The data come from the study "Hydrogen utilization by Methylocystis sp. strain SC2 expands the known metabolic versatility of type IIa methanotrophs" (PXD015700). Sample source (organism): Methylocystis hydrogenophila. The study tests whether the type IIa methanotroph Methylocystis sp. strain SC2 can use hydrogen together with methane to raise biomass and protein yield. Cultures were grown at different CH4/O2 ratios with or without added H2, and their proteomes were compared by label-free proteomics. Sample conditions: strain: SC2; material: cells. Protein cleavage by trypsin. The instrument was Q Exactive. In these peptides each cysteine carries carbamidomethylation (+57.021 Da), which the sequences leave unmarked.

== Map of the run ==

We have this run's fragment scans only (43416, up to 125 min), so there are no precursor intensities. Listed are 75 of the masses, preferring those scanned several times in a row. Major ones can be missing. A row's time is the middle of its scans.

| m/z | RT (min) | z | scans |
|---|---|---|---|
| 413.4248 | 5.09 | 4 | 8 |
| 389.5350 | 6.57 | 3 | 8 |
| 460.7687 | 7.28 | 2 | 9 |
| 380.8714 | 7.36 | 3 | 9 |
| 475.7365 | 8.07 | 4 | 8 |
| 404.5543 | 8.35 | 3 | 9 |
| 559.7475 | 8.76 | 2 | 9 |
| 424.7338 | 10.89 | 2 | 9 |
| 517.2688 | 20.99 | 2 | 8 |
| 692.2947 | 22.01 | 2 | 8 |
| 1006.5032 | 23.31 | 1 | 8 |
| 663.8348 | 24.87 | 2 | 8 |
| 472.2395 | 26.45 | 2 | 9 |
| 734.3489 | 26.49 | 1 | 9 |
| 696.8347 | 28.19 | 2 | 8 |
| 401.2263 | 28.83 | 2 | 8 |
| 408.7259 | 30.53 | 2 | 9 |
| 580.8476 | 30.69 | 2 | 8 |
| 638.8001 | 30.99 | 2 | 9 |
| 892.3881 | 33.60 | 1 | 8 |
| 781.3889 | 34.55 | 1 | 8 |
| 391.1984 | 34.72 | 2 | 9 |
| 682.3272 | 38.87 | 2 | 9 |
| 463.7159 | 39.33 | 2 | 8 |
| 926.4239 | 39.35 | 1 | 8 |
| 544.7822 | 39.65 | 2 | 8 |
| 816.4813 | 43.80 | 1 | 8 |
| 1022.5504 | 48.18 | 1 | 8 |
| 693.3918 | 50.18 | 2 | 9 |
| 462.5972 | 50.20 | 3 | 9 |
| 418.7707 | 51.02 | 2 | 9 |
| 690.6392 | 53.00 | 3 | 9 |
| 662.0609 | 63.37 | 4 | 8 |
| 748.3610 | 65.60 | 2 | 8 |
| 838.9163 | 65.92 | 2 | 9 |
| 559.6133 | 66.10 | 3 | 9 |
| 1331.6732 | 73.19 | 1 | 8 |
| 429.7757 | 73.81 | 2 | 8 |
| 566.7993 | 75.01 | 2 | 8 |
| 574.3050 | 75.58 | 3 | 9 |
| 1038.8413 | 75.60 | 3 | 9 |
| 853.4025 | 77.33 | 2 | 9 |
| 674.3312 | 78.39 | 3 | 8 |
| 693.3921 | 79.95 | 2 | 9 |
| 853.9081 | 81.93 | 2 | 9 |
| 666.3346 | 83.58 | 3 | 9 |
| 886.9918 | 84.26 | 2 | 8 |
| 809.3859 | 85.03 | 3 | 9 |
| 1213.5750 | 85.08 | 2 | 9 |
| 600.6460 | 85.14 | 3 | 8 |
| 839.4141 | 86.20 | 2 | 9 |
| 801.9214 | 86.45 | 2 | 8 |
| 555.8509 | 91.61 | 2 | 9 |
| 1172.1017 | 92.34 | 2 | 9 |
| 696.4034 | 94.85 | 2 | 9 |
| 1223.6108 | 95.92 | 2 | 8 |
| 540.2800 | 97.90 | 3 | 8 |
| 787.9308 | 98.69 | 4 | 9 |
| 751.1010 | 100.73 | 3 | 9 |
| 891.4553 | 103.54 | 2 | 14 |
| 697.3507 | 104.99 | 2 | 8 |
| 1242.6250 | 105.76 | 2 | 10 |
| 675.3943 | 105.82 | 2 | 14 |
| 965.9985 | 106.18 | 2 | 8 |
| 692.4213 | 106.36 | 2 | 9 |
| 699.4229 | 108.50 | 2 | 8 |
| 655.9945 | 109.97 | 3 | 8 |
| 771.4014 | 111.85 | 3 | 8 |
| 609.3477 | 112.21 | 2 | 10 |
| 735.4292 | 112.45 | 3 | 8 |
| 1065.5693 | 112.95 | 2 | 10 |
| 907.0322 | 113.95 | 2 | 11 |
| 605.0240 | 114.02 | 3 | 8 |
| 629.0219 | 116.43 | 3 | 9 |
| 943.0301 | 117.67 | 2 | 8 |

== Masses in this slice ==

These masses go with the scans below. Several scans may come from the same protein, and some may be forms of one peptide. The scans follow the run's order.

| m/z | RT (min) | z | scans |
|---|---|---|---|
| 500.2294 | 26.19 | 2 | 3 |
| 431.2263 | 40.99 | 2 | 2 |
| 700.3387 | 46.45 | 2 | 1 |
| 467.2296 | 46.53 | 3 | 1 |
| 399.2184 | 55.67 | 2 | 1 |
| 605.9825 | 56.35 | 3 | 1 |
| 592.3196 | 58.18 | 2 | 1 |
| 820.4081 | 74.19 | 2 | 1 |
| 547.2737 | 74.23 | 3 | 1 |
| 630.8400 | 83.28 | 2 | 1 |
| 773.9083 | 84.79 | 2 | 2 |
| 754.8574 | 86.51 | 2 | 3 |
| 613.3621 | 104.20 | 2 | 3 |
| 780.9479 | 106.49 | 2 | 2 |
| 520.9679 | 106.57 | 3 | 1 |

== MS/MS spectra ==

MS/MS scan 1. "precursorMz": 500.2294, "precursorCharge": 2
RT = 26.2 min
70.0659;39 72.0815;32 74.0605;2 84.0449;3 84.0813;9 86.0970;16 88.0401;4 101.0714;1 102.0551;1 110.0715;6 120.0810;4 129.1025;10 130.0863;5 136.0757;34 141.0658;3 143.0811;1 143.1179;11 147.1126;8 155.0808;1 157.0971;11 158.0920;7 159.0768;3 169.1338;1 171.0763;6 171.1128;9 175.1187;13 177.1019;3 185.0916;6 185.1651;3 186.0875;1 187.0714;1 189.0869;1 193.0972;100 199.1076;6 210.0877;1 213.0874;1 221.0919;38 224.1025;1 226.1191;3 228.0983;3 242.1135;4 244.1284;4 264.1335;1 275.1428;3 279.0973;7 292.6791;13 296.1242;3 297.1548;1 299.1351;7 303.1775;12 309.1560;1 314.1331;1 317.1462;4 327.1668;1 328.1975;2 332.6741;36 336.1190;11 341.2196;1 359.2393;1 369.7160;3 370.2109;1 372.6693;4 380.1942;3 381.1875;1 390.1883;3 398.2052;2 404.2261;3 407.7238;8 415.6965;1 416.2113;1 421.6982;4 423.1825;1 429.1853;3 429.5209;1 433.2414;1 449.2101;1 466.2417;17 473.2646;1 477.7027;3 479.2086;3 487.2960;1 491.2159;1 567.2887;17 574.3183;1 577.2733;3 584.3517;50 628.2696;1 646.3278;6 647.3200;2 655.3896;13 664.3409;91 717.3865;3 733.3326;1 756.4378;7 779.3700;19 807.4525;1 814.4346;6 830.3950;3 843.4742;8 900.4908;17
Match: GYDPTYGAR
Assignment confidence: probable, 90%
Ion assignments: imm(P) 70.07, imm(T) 74.06, imm(D) 88.04, imm(Y) 136.08, y(1)-NH3 158.09, int(PT-CO) 171.11, y(1) 175.12, int(DP-CO) 185.09, a(2) 193.10, int(PT) 199.11, int(DP) 213.09, b(2) 221.09, y(5)-H2O^2+ 275.14, int(YD) 279.10, int(DPT-H2O) 296.12, y(3) 303.18, int(DPT) 314.13, y(6)^2+ 332.67, b(3) 336.12, y(7)^2+ 390.19, y(4)-NH3 449.21, y(4) 466.24, y(5) 567.29, y(6)-H2O 646.33, y(6)-NH3 647.32, y(6) 664.34, y(7) 779.37
Probably mixed in: VGSTAPQALR (2+, m/z 500.28): b(2) 157.10, b(3) 244.13, y(3) 359.24, b(5) 416.21, y(4) 487.30, y(5) 584.35, y(6) 655.39, y(7) 756.44, y(8) 843.47, y(9) 900.49

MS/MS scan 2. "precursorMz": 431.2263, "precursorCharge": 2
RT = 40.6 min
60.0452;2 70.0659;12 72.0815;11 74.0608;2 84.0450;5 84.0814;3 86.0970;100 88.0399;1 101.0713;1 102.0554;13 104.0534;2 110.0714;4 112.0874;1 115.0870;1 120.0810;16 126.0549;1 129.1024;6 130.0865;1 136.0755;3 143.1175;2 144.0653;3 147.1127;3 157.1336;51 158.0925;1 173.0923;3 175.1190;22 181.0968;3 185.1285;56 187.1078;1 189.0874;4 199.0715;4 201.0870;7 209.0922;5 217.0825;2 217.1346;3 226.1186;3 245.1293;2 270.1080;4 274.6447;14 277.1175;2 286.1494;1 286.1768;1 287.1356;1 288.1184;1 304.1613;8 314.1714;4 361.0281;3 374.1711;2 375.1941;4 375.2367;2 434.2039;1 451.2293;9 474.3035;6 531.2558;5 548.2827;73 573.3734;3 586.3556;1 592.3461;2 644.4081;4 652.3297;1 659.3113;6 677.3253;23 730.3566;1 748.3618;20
Match: LAEPFER
Assignment confidence: confident, 99%
Ion assignments: imm(P) 70.07, imm(E-H2O) 84.05, imm(L/I) 86.10, imm(E) 102.06, imm(R-NH3) 112.09, imm(F) 120.08, a(2) 157.13, y(1)-NH3 158.09, int(AE-CO) 173.09, y(1) 175.12, b(2) 185.13, int(AE) 201.09, int(PF-CO) 217.13, int(PF) 245.13, y(4)^2+ 274.64, int(FE) 277.12, y(2)-H2O 286.15, a(3) 286.18, y(2)-NH3 287.14, y(2) 304.16, b(3) 314.17, int(EPF) 374.17, y(3)-NH3 434.20, y(3) 451.23, y(4)-NH3 531.26, y(4) 548.28, y(5)-H2O 659.31, y(5) 677.33, y(6)-H2O 730.36, y(6) 748.36
Probably mixed in: DTAVVSLR (2+, m/z 430.74): b(2) 217.08, b(3) 288.12, y(3) 375.24, y(4) 474.30, y(5) 573.37, y(6) 644.41

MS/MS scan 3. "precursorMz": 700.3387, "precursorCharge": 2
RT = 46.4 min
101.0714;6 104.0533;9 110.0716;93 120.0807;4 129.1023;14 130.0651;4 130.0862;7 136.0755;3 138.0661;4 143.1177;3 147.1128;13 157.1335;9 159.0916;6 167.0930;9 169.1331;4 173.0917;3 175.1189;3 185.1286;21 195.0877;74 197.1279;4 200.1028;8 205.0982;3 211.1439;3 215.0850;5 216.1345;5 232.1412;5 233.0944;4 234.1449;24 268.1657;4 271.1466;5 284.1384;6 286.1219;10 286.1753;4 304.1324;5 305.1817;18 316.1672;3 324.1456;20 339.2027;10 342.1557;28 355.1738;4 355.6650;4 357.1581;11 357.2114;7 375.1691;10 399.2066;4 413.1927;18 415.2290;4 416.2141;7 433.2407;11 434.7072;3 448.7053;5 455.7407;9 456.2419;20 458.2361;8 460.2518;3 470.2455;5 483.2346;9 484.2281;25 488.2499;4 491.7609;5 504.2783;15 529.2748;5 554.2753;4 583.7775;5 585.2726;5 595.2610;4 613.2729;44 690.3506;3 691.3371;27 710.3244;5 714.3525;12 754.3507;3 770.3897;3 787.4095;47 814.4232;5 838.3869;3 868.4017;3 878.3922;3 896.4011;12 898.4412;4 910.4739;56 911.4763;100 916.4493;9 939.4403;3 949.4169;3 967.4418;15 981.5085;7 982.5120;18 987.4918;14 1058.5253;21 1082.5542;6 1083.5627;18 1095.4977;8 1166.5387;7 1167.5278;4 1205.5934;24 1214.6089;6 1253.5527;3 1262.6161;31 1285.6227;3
Match: HGFAAEPWAQASK
Assignment confidence: confident, 99%
Ion assignments: imm(Q) 101.07, imm(H) 110.07, imm(F) 120.08, y(1)-H2O 129.10, y(1)-NH3 130.09, y(1) 147.11, imm(W) 159.09, a(2) 167.09, b(2) 195.09, int(AQ) 200.10, int(GF) 205.10, y(2)-H2O 216.13, y(2) 234.14, int(PW) 284.14, y(3) 305.18, b(3)-H2O 324.15, b(3) 342.16, int(PWA) 355.17, b(7)^2+ 355.67, b(4) 413.19, y(4)-H2O 415.23, y(4)-NH3 416.21, y(4) 433.24, b(8)^2+ 448.71, int(PWAQ) 483.23, b(5) 484.23, y(5) 504.28, int(PWAQA) 554.28, b(11)^2+ 583.78, b(6)-H2O 595.26, b(6) 613.27, y(6) 690.35, precursor-H2O^2+ 691.34, b(7) 710.32, y(7)-NH3 770.39, y(7) 787.41, b(8)-H2O 878.39, b(8) 896.40, y(8)-H2O 898.44, y(8) 916.45, a(9) 939.44, b(9) 967.44, y(9) 987.49, y(10) 1058.53, b(10) 1095.50, b(11) 1166.54, y(11) 1205.59, y(12) 1262.62

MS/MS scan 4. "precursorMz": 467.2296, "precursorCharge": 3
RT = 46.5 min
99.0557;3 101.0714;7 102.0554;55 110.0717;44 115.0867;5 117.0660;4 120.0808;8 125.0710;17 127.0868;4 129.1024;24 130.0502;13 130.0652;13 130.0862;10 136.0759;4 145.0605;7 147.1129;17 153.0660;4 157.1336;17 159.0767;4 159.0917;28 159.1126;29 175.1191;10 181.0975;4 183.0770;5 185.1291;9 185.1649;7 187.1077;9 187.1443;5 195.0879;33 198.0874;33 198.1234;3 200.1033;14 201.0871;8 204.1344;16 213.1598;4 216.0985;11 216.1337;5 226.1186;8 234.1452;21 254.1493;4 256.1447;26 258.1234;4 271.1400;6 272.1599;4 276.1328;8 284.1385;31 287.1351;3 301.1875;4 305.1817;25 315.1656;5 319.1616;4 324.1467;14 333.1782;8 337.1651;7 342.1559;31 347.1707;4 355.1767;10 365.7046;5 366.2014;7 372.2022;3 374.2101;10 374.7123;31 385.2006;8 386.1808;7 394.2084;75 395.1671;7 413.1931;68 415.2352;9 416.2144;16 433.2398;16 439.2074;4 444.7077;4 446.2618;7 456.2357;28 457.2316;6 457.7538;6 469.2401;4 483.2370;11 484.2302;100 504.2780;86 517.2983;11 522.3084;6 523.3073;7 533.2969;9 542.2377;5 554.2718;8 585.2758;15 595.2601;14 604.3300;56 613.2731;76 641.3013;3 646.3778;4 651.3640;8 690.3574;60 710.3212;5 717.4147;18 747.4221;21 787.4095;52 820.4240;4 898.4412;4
The same neutral mass as scan 3, in a different charge state and at about the same time. The peaks in common include scan 3's b(7), y(1), y(2), y(3), y(4), y(5), y(6) and y(7).
Match: HGFAAEPWAQASK
Assignment confidence: confident, 99%
Ion assignments: imm(Q) 101.07, imm(E) 102.06, imm(H) 110.07, imm(F) 120.08, y(1)-H2O 129.10, y(1)-NH3 130.09, y(1) 147.11, int(AS) 159.08, imm(W) 159.09, int(AE-H2O) 183.08, b(2) 195.09, int(AQ) 200.10, int(AE) 201.09, y(2)-H2O 216.13, y(2) 234.15, int(PW-CO) 256.14, int(WA) 258.12, int(AQA) 271.14, int(GFA) 276.13, int(PW) 284.14, int(QAS) 287.14, y(3) 305.18, b(3)-H2O 324.15, y(6)-NH3^2+ 337.17, b(3) 342.16, int(GFAA) 347.17, int(PWA) 355.18, y(7)-H2O^2+ 385.20, int(WAQ) 386.18, y(7)^2+ 394.21, b(4) 413.19, y(4)-NH3 416.21, y(4) 433.24, a(5) 456.24, int(PWAQ) 483.24, b(5) 484.23, y(5) 504.28, int(PWAQA) 554.27, a(6) 585.28, b(6)-H2O 595.26, b(6) 613.27, int(PWAQAS) 641.30, y(6) 690.36, b(7) 710.32, y(7) 787.41, y(8)-H2O 898.44

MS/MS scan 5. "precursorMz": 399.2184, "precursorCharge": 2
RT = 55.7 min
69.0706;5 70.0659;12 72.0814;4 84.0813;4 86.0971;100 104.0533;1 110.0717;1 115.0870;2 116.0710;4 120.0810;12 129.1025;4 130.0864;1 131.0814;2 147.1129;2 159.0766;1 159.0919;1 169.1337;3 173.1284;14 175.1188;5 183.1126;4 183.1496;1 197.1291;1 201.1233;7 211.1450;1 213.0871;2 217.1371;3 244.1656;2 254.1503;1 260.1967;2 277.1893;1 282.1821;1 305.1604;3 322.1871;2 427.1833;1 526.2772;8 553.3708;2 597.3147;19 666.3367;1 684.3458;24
Match: ISAGFFR
Assignment confidence: confident, 99%
Ion assignments: imm(L/I) 86.10, imm(F) 120.08, int(SA-CO) 131.08, int(SA) 159.08, a(2) 173.13, y(1) 175.12, b(2)-H2O 183.11, b(2) 201.12, a(3) 244.17, b(3)-H2O 254.15, y(2)-NH3 305.16, y(2) 322.19, y(4) 526.28, y(5) 597.31, y(6)-H2O 666.34, y(6) 684.35

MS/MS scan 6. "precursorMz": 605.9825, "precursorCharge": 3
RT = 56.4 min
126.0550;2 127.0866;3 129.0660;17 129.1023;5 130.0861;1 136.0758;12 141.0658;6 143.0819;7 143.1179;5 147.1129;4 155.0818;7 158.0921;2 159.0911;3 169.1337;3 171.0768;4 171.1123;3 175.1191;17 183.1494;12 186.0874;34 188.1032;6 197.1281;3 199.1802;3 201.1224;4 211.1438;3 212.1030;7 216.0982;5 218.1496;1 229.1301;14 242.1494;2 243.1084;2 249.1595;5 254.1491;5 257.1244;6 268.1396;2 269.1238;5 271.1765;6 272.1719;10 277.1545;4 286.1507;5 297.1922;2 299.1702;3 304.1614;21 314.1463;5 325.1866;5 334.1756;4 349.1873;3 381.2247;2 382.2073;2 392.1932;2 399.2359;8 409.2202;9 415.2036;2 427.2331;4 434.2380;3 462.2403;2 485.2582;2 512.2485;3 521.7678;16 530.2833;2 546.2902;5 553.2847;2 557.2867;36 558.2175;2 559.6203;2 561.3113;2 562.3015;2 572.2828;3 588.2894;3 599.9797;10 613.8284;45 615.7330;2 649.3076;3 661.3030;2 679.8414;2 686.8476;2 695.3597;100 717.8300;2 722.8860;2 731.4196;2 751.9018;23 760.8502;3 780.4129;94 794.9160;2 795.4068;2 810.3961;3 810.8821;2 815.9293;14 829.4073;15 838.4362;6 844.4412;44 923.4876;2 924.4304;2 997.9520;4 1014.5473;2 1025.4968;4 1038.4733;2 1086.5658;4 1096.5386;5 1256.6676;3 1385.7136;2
Match: GAGAGLYLAGRPGELEER
Assignment confidence: confident, 99%
Ion assignments: int(PG-CO) 127.09, b(2) 129.07, imm(Y) 136.08, int(GL-CO) 143.12, int(PG) 155.08, a(3) 158.09, int(GL) 171.11, y(1) 175.12, b(3) 186.09, a(4) 229.13, int(AGL) 242.15, int(LY-CO) 249.16, b(4) 257.12, int(LY) 277.15, y(2)-H2O 286.15, int(GAGL) 299.17, y(2) 304.16, b(5) 314.15, int(GLY) 334.18, a(6) 399.24, b(6)-H2O 409.22, y(7)^2+ 415.20, b(6) 427.23, y(9)^2+ 521.77, y(4) 546.29, y(10)^2+ 557.29, b(13)-H2O^2+ 562.30, b(7)-H2O 572.28, precursor-H2O^3+ 599.98, y(11)^2+ 613.83, y(12)-NH3^2+ 686.85, y(12)^2+ 695.36, y(13)^2+ 751.90, y(14)^2+ 780.41, y(15)^2+ 815.93, y(7) 829.41, y(16)^2+ 844.44, y(9)-NH3 1025.50, y(10)-NH3 1096.54

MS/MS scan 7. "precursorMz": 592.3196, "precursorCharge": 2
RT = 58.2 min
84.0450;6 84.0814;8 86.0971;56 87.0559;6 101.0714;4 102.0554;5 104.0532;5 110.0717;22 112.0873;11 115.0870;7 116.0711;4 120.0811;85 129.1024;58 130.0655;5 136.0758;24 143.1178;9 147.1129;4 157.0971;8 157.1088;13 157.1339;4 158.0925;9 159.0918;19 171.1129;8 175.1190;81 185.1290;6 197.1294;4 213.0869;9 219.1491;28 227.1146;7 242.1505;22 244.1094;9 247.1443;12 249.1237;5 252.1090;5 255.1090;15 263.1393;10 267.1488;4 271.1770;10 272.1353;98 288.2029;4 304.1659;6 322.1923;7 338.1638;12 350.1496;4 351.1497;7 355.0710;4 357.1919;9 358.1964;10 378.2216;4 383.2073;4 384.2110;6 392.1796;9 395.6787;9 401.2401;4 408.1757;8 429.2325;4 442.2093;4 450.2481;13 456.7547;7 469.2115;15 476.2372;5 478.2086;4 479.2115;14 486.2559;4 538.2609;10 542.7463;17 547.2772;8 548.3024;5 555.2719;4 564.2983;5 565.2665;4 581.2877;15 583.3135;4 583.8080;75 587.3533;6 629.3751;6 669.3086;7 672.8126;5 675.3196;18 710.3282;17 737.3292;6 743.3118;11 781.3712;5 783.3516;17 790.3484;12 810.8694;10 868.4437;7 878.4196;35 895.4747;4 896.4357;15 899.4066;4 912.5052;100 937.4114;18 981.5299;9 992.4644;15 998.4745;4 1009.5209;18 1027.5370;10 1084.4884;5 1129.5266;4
Match: RDPWNNILR
Assignment confidence: confident, 99%
Ion assignments: imm(L/I) 86.10, imm(N) 87.06, imm(R-NH3) 112.09, y(1)-H2O 157.11, y(1)-NH3 158.09, imm(W) 159.09, y(1) 175.12, int(DP) 213.09, b(2)-NH3 255.11, y(2)-NH3 271.18, b(2) 272.14, y(2) 288.20, b(6)^2+ 392.18, y(7)^2+ 456.75, b(4) 555.27, precursor-H2O^2+ 583.31, precursor-NH3^2+ 583.81, y(5) 629.38, b(5) 669.31, b(6) 783.35, a(7) 868.44, b(7)-H2O 878.42, y(7)-NH3 895.47, b(7) 896.44, y(7) 912.51, a(8) 981.53, b(8) 1009.52, y(8) 1027.54
Probably mixed in: GVFENTHNPAEMGAFR (3+, m/z 592.94): b(2) 157.10, b(3) 304.17, y(4) 450.25, y(5) 581.29, y(6) 710.33, y(7) 781.37, b(8) 899.41, y(9) 992.46, y(10) 1129.53

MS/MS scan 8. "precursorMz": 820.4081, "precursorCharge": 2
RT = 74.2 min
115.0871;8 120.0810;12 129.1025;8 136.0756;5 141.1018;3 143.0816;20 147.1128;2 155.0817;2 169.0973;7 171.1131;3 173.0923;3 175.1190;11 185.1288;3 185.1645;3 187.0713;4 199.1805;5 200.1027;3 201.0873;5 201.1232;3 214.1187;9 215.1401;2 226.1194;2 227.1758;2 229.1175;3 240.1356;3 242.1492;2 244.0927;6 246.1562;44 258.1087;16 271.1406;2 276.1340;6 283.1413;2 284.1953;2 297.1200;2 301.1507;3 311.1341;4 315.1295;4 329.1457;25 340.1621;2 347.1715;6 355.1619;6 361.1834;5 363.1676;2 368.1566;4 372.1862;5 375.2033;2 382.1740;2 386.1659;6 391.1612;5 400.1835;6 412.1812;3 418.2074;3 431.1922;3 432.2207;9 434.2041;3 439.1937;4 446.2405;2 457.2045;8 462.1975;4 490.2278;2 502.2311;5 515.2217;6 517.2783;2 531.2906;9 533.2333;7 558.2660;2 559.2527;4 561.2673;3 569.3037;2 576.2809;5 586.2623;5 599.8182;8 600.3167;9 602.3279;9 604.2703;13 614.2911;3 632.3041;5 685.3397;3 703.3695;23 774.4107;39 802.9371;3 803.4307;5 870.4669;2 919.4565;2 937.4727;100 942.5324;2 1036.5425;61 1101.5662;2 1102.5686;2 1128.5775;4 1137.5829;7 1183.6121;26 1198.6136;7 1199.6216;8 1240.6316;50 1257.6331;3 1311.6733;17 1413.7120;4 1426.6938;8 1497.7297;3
Match: AAADAGFVYATAVADAR
Assignment confidence: confident, 99%
Ion assignments: a(2) 115.09, imm(F) 120.08, imm(Y) 136.08, b(2) 143.08, int(AT-H2O) 155.08, int(AV) 171.11, int(AT) 173.09, y(1) 175.12, int(AD) 187.07, b(3) 214.12, int(AVA) 242.15, int(DAG) 244.09, y(2) 246.16, int(AAD) 258.11, int(AGF) 276.13, a(4) 301.15, b(4)-H2O 311.13, int(ADAG) 315.13, b(4) 329.15, y(3) 361.18, a(5) 372.19, int(AGFV) 375.20, b(5)-H2O 382.17, int(DAGF) 391.16, b(5) 400.18, y(4) 432.22, b(6)-H2O 439.19, b(6) 457.20, y(5) 531.29, a(7) 576.28, b(7)-H2O 586.26, y(6) 602.33, b(7) 604.27, y(7) 703.37, y(8) 774.41, y(9)-H2O 919.46, y(9) 937.47, y(10) 1036.54, y(11) 1183.61, y(12) 1240.63, y(13) 1311.67, y(14) 1426.69, y(15) 1497.73

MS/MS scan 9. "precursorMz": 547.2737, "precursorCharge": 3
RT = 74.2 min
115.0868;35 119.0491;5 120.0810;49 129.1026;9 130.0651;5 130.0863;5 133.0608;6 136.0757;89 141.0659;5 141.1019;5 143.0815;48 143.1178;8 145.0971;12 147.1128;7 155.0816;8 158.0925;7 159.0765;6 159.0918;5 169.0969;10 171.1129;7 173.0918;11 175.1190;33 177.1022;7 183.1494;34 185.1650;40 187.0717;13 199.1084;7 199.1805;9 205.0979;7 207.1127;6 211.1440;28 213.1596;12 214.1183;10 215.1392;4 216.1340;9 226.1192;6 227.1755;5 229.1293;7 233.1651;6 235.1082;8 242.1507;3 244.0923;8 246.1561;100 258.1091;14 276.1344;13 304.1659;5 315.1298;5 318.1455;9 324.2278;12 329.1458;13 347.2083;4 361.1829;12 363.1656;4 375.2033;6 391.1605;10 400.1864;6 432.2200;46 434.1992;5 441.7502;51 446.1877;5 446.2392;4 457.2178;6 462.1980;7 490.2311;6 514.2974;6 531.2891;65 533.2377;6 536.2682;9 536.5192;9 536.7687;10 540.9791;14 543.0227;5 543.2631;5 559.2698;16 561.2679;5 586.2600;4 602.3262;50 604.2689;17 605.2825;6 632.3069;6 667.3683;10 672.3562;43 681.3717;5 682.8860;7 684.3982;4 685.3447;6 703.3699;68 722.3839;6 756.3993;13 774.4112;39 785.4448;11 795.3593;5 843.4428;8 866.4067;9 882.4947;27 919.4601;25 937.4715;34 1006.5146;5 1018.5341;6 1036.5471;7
The same neutral mass as scan 8, at another charge and at about the same time. The peaks in common include scan 8's y(3), y(4), y(5), y(6), y(7), y(8), y(9) and y(10).
Match: AAADAGFVYATAVADAR
Assignment confidence: confident, 99%
Ion assignments: a(2) 115.09, imm(F) 120.08, imm(Y) 136.08, b(2) 143.08, int(AV-CO) 143.12, int(AT-CO) 145.10, int(AT-H2O) 155.08, y(1)-NH3 158.09, int(AD-CO) 159.08, int(AV) 171.11, int(AT) 173.09, y(1) 175.12, int(GF-CO) 177.10, int(AD) 187.07, int(GF) 205.10, int(YA-CO) 207.11, b(3) 214.12, y(2)-NH3 229.13, int(YA) 235.11, int(AVA) 242.15, int(DAG) 244.09, y(2) 246.16, int(AAD) 258.11, int(AGF) 276.13, int(GFV) 304.17, int(ADAG) 315.13, b(4) 329.15, y(3) 361.18, int(AGFV) 375.20, int(DAGF) 391.16, b(5) 400.19, y(4) 432.22, y(5) 531.29, b(7)-H2O 586.26, y(6) 602.33, b(7) 604.27, y(7) 703.37, y(8)-H2O 756.40, y(8) 774.41, b(9) 866.41, y(9)-H2O 919.46, y(9) 937.47, y(10)-H2O 1018.53, y(10) 1036.55

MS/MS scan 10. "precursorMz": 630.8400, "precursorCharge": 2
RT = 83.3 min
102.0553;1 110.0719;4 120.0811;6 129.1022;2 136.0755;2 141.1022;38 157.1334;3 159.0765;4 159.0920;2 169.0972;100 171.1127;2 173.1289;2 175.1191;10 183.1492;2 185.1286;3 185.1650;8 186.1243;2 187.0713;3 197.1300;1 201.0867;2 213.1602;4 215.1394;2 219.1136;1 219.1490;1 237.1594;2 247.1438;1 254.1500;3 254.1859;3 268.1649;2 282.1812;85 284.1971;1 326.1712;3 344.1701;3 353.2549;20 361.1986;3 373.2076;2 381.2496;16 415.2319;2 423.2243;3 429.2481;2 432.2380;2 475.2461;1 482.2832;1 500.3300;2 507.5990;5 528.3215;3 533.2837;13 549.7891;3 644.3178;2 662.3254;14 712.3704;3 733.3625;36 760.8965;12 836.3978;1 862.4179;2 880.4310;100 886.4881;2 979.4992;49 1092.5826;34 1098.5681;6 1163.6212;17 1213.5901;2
Match: PALVFAETAWR
Assignment confidence: confident, 99%
Ion assignments: imm(E) 102.06, imm(F) 120.08, a(2) 141.10, int(AL-CO) 157.13, imm(W) 159.09, b(2) 169.10, y(1) 175.12, int(AL) 185.13, int(LV-CO) 185.17, int(AE) 201.09, int(LV) 213.16, int(FA) 219.11, int(VF-CO) 219.15, int(VF) 247.14, a(3) 254.19, b(3) 282.18, int(ALV) 284.20, y(2)-NH3 344.17, a(4) 353.25, y(2) 361.20, b(4) 381.25, y(3) 432.24, b(5) 528.32, y(4) 533.28, y(5)-H2O 644.32, y(5) 662.33, y(6) 733.36, y(7)-H2O 862.42, y(7) 880.43, y(8) 979.50, y(9) 1092.58, y(10) 1163.62

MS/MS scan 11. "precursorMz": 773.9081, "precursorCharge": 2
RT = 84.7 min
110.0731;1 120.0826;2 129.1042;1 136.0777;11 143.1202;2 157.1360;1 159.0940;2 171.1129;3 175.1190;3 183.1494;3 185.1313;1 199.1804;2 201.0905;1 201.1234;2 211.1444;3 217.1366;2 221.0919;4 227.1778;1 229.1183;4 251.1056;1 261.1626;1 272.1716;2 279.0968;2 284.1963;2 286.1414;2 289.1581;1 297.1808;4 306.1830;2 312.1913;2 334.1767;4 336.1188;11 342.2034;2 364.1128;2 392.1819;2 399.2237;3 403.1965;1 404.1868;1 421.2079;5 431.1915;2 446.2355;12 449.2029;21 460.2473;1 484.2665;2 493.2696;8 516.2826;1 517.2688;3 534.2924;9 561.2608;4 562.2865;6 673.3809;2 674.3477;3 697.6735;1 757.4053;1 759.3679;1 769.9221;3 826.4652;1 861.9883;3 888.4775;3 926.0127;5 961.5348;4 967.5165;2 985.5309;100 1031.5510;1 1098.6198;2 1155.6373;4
Match: LDYGIPLTLDSSPR
Assignment confidence: confident, 99%
Ion assignments: imm(Y) 136.08, int(GI) 171.11, y(1) 175.12, int(IP-CO) 183.15, a(2) 201.12, int(IP) 211.14, int(YG) 221.09, b(2) 229.12, y(2) 272.17, int(DY) 279.10, int(PLT) 312.19, int(YGI) 334.18, int(DYG) 336.12, b(3) 392.18, a(4) 421.21, b(4)-H2O 431.19, y(4) 446.24, b(4) 449.20, y(9)-H2O^2+ 484.27, y(9)^2+ 493.27, a(5) 534.29, y(5) 561.26, b(5) 562.29, y(6) 674.35, y(8) 888.48, y(9)-H2O 967.52, y(9) 985.53, y(10) 1098.62, y(11) 1155.64

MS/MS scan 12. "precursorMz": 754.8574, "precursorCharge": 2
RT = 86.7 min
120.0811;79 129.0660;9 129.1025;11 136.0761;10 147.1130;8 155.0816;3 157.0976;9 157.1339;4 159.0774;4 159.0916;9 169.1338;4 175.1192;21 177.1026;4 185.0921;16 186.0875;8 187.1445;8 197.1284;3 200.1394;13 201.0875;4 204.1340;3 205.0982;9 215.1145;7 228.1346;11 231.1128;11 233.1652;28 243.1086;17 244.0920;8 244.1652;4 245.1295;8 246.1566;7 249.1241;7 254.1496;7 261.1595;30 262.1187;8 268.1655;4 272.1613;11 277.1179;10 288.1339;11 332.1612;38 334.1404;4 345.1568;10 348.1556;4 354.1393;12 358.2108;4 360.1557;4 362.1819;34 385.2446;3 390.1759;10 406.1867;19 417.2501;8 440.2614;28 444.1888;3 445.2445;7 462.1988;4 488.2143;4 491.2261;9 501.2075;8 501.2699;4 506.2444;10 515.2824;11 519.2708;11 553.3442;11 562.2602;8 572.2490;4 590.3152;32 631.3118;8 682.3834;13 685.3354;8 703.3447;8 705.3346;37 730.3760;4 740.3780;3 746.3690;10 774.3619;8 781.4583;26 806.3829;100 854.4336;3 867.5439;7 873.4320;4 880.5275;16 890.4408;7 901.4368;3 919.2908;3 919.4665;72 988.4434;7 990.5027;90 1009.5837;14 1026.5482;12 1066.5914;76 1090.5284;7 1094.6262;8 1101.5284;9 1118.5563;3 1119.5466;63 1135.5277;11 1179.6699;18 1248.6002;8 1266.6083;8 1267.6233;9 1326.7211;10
Match: GAGGFEALTDALCAR
Assignment confidence: confident, 99%
Ion assignments: imm(F) 120.08, b(2) 129.07, y(1) 175.12, int(GF-CO) 177.10, b(3) 186.09, int(EA) 201.09, int(GF) 205.10, a(4) 215.11, b(4) 243.11, y(2) 246.16, int(FE-CO) 249.12, int(GGF) 262.12, int(FE) 277.12, int(GFE) 334.14, int(ALC) 345.16, int(FEA) 348.16, a(5) 362.18, b(5) 390.18, y(3) 406.19, b(6)-H2O 501.21, y(4) 519.27, b(7)-H2O 572.25, b(8)-H2O 685.34, b(8) 703.34, y(6) 705.33, y(7) 806.38, y(8) 919.47, y(9) 990.50, y(10)-H2O 1101.53, y(10) 1119.55, y(11)-H2O 1248.60, y(11) 1266.61

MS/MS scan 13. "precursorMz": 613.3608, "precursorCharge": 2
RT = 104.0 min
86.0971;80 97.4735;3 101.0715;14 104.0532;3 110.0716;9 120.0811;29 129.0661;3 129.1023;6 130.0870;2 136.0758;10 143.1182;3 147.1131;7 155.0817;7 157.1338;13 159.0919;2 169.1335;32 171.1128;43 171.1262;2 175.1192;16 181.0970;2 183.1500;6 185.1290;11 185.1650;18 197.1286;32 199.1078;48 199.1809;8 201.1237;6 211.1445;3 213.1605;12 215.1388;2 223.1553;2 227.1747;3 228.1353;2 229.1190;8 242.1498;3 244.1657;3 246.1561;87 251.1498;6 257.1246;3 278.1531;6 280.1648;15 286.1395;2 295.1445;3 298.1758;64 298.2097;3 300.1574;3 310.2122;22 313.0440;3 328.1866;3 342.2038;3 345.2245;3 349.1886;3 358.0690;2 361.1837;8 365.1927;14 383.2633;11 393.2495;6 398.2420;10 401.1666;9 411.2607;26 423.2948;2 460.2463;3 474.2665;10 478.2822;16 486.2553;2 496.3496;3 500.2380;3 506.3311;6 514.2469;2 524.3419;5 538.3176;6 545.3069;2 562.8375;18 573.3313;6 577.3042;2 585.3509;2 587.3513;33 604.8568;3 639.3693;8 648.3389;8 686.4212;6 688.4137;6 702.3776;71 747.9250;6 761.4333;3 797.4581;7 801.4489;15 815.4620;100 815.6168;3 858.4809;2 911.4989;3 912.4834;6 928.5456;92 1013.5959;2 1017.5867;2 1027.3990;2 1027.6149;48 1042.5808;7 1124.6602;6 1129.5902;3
Match: TPVLLDLLDAR
Assignment confidence: confident, 99%
Ion assignments: imm(L/I) 86.10, int(PV-CO) 169.13, a(2) 171.11, y(1) 175.12, b(2)-H2O 181.10, int(VL-CO) 185.17, int(PV) 197.13, b(2) 199.11, int(LL-CO) 199.18, int(LD-CO) 201.12, int(VL) 213.16, int(LL) 227.17, int(LD) 229.12, y(2) 246.16, b(3)-H2O 280.16, b(3) 298.18, int(LDA) 300.16, int(PVL) 310.21, int(LLD) 342.20, y(3) 361.18, a(4) 383.26, b(4)-H2O 393.25, b(4) 411.26, int(PVLL) 423.29, y(4) 474.27, a(5) 496.35, b(5)-H2O 506.33, b(5) 524.34, y(10)^2+ 562.84, y(5) 587.35, b(6) 639.37, y(6) 702.38, y(7)-H2O 797.46, y(7) 815.46, y(8) 928.55, y(9) 1027.61, y(10) 1124.66
Probably mixed in: NLHLPIIIITGHGDVPLAVEAMK (4+, m/z 613.60): y(1) 147.11, b(2) 228.14, y(2) 278.15, y(3) 349.19, b(3) 365.19, y(5) 577.30, y(6) 648.34, b(6) 688.41, y(8) 858.48, y(11) 1129.59

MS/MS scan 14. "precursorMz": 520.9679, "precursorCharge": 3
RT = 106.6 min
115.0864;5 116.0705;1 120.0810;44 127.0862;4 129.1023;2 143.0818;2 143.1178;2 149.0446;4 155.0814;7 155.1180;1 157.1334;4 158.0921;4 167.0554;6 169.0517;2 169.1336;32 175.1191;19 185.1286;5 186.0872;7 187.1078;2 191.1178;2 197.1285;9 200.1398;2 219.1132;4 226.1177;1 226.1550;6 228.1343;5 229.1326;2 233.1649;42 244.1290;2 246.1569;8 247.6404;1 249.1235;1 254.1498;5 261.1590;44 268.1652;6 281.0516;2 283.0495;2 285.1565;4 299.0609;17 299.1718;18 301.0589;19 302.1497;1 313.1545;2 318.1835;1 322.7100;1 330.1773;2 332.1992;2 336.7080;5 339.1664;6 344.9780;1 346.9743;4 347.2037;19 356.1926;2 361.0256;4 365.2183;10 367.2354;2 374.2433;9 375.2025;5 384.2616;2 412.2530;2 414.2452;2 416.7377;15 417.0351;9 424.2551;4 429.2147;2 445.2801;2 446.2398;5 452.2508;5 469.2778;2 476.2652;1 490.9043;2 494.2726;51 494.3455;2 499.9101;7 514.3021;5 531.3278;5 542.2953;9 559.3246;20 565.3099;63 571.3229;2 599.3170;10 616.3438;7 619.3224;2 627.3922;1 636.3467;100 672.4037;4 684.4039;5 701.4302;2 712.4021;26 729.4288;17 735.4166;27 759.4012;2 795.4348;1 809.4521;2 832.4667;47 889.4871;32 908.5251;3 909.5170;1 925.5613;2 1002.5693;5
Match: IFLANLGPVAAFTAR
Assignment confidence: confident, 99%
Ion assignments: int(AA-CO) 115.09, imm(F) 120.08, int(GP-CO) 127.09, int(AA) 143.08, int(GP) 155.08, int(LA-CO) 157.13, y(1)-NH3 158.09, int(PV-CO) 169.13, y(1) 175.12, int(LA) 185.13, int(AN) 186.09, int(AF-CO) 191.12, int(PV) 197.13, int(NL-CO) 200.14, int(AF) 219.11, int(NL) 228.13, y(2)-NH3 229.13, a(2) 233.16, y(2) 246.16, y(4)^2+ 247.64, int(FT) 249.12, int(GPV) 254.15, b(2) 261.16, int(LGP) 268.17, int(NLG) 285.16, int(LAN) 299.17, y(3)-NH3 330.18, int(FLA) 332.20, y(3) 347.20, int(ANLG) 356.19, int(LGPV) 367.24, b(3) 374.24, int(LANL) 412.25, y(8)^2+ 416.74, b(4) 445.28, int(FLAN) 446.24, y(4)-H2O 476.27, y(4) 494.27, a(5) 531.33, b(5)-NH3 542.30, b(5) 559.32, y(5) 565.31, y(6)-NH3 619.32, y(6) 636.35, b(6) 672.40, a(7) 701.43, b(7)-NH3 712.40, b(7) 729.43, y(7) 735.42, b(8)-NH3 809.45, y(8) 832.47, y(9) 889.49, b(9)-NH3 908.53, b(9) 925.56, y(10) 1002.57

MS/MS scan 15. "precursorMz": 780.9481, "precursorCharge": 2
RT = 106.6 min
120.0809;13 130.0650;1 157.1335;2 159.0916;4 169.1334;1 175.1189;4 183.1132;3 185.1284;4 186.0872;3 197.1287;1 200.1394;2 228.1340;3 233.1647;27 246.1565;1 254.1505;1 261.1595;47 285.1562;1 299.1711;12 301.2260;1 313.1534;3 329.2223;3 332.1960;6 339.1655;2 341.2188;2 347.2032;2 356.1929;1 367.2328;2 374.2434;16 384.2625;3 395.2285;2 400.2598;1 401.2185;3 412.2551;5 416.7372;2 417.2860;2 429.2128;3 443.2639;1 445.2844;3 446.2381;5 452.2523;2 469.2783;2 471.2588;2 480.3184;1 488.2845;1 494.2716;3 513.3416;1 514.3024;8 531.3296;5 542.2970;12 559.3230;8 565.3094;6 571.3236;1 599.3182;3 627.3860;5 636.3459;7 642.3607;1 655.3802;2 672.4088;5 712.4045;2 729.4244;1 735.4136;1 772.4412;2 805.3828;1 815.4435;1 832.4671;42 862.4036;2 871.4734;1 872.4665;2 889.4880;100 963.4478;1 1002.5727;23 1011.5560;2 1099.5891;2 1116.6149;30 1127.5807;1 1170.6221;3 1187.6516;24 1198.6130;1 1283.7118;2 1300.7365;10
The same neutral mass as scan 14, at another charge and at about the same time. The peaks in common include scan 14's y(4), y(5), y(6), y(7), y(8), y(8)^2+, y(9) and y(10).
Match: IFLANLGPVAAFTAR
Assignment confidence: confident, 99%
Ion assignments: imm(F) 120.08, int(LA-CO) 157.13, int(PV-CO) 169.13, y(1) 175.12, int(LA) 185.13, int(AN) 186.09, int(PV) 197.13, int(NL-CO) 200.14, int(NL) 228.13, a(2) 233.16, y(2) 246.16, int(GPV) 254.15, b(2) 261.16, int(NLG) 285.16, int(LAN) 299.17, int(FLA) 332.20, y(3) 347.20, int(ANLG) 356.19, int(LGPV) 367.23, b(3) 374.24, int(LANL) 412.26, y(8)^2+ 416.74, a(4) 417.29, b(4) 445.28, int(FLAN) 446.24, y(4) 494.27, a(5) 531.33, b(5)-NH3 542.30, b(5) 559.32, y(5) 565.31, y(6) 636.35, y(13)-NH3^2+ 642.36, b(6)-NH3 655.38, b(6) 672.41, b(7)-NH3 712.40, b(7) 729.42, y(7) 735.41, precursor-NH3^2+ 772.44, y(8)-NH3 815.44, y(8) 832.47, y(9)-H2O 871.47, y(9)-NH3 872.47, y(9) 889.49, y(10) 1002.57, y(11)-NH3 1099.59, y(11) 1116.61, y(12)-NH3 1170.62, y(12) 1187.65, y(13)-NH3 1283.71, y(13) 1300.74

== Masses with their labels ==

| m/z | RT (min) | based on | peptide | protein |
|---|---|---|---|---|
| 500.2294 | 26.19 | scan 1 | GYDPTYGAR | clpB |
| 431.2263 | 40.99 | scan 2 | LAEPFER | Methylmalonyl-CoA mutase (A0ABX6EMB9) |
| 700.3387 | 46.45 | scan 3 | HGFAAEPWAQASK | a variant or close relative of Methylmalonyl-CoA mutase (A0ABX6EMB9) |
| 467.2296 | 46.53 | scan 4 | HGFAAEPWAQASK | a variant or close relative of Methylmalonyl-CoA mutase (A0ABX6EMB9) |
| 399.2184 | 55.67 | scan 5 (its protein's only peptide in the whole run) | ISAGFFR | VWA domain-containing protein (A0ABX6EHZ1) (rests on one peptide) |
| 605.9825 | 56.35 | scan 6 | GAGAGLYLAGRPGELEER | Methylmalonyl-CoA mutase (A0ABX6EMB9) |
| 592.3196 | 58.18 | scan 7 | RDPWNNILR | Methylmalonyl-CoA mutase (A0ABX6EMB9) |
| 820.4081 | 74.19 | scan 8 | AAADAGFVYATAVADAR | Methylmalonyl-CoA mutase (A0ABX6EMB9) |
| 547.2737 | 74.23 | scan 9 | AAADAGFVYATAVADAR | Methylmalonyl-CoA mutase (A0ABX6EMB9) |
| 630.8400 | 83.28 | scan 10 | PALVFAETAWR | Methylmalonyl-CoA mutase (A0ABX6EMB9) |
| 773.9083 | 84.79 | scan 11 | LDYGIPLTLDSSPR | Methylmalonyl-CoA mutase (A0ABX6EMB9) |
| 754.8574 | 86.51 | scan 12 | GAGGFEALTDALCAR | Methylmalonyl-CoA mutase (A0ABX6EMB9) |
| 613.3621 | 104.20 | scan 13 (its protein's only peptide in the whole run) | TPVLLDLLDAR | Aminoglycoside phosphotransferase domain-containing protein (A0A3G8M125) (rests on one peptide) |
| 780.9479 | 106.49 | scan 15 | IFLANLGPVAAFTAR | Methylmalonyl-CoA mutase (A0ABX6EMB9) |
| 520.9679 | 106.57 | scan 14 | IFLANLGPVAAFTAR | Methylmalonyl-CoA mutase (A0ABX6EMB9) |

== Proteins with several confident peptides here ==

- Scans 2, 3, 4, 6, 7, 8, 9, 10, 11, 12, 14 and 15: 9 peptides of Methylmalonyl-CoA mutase (F7D13_14125, A0ABX6EMB9, Methylocystis rosea) or of its close relatives.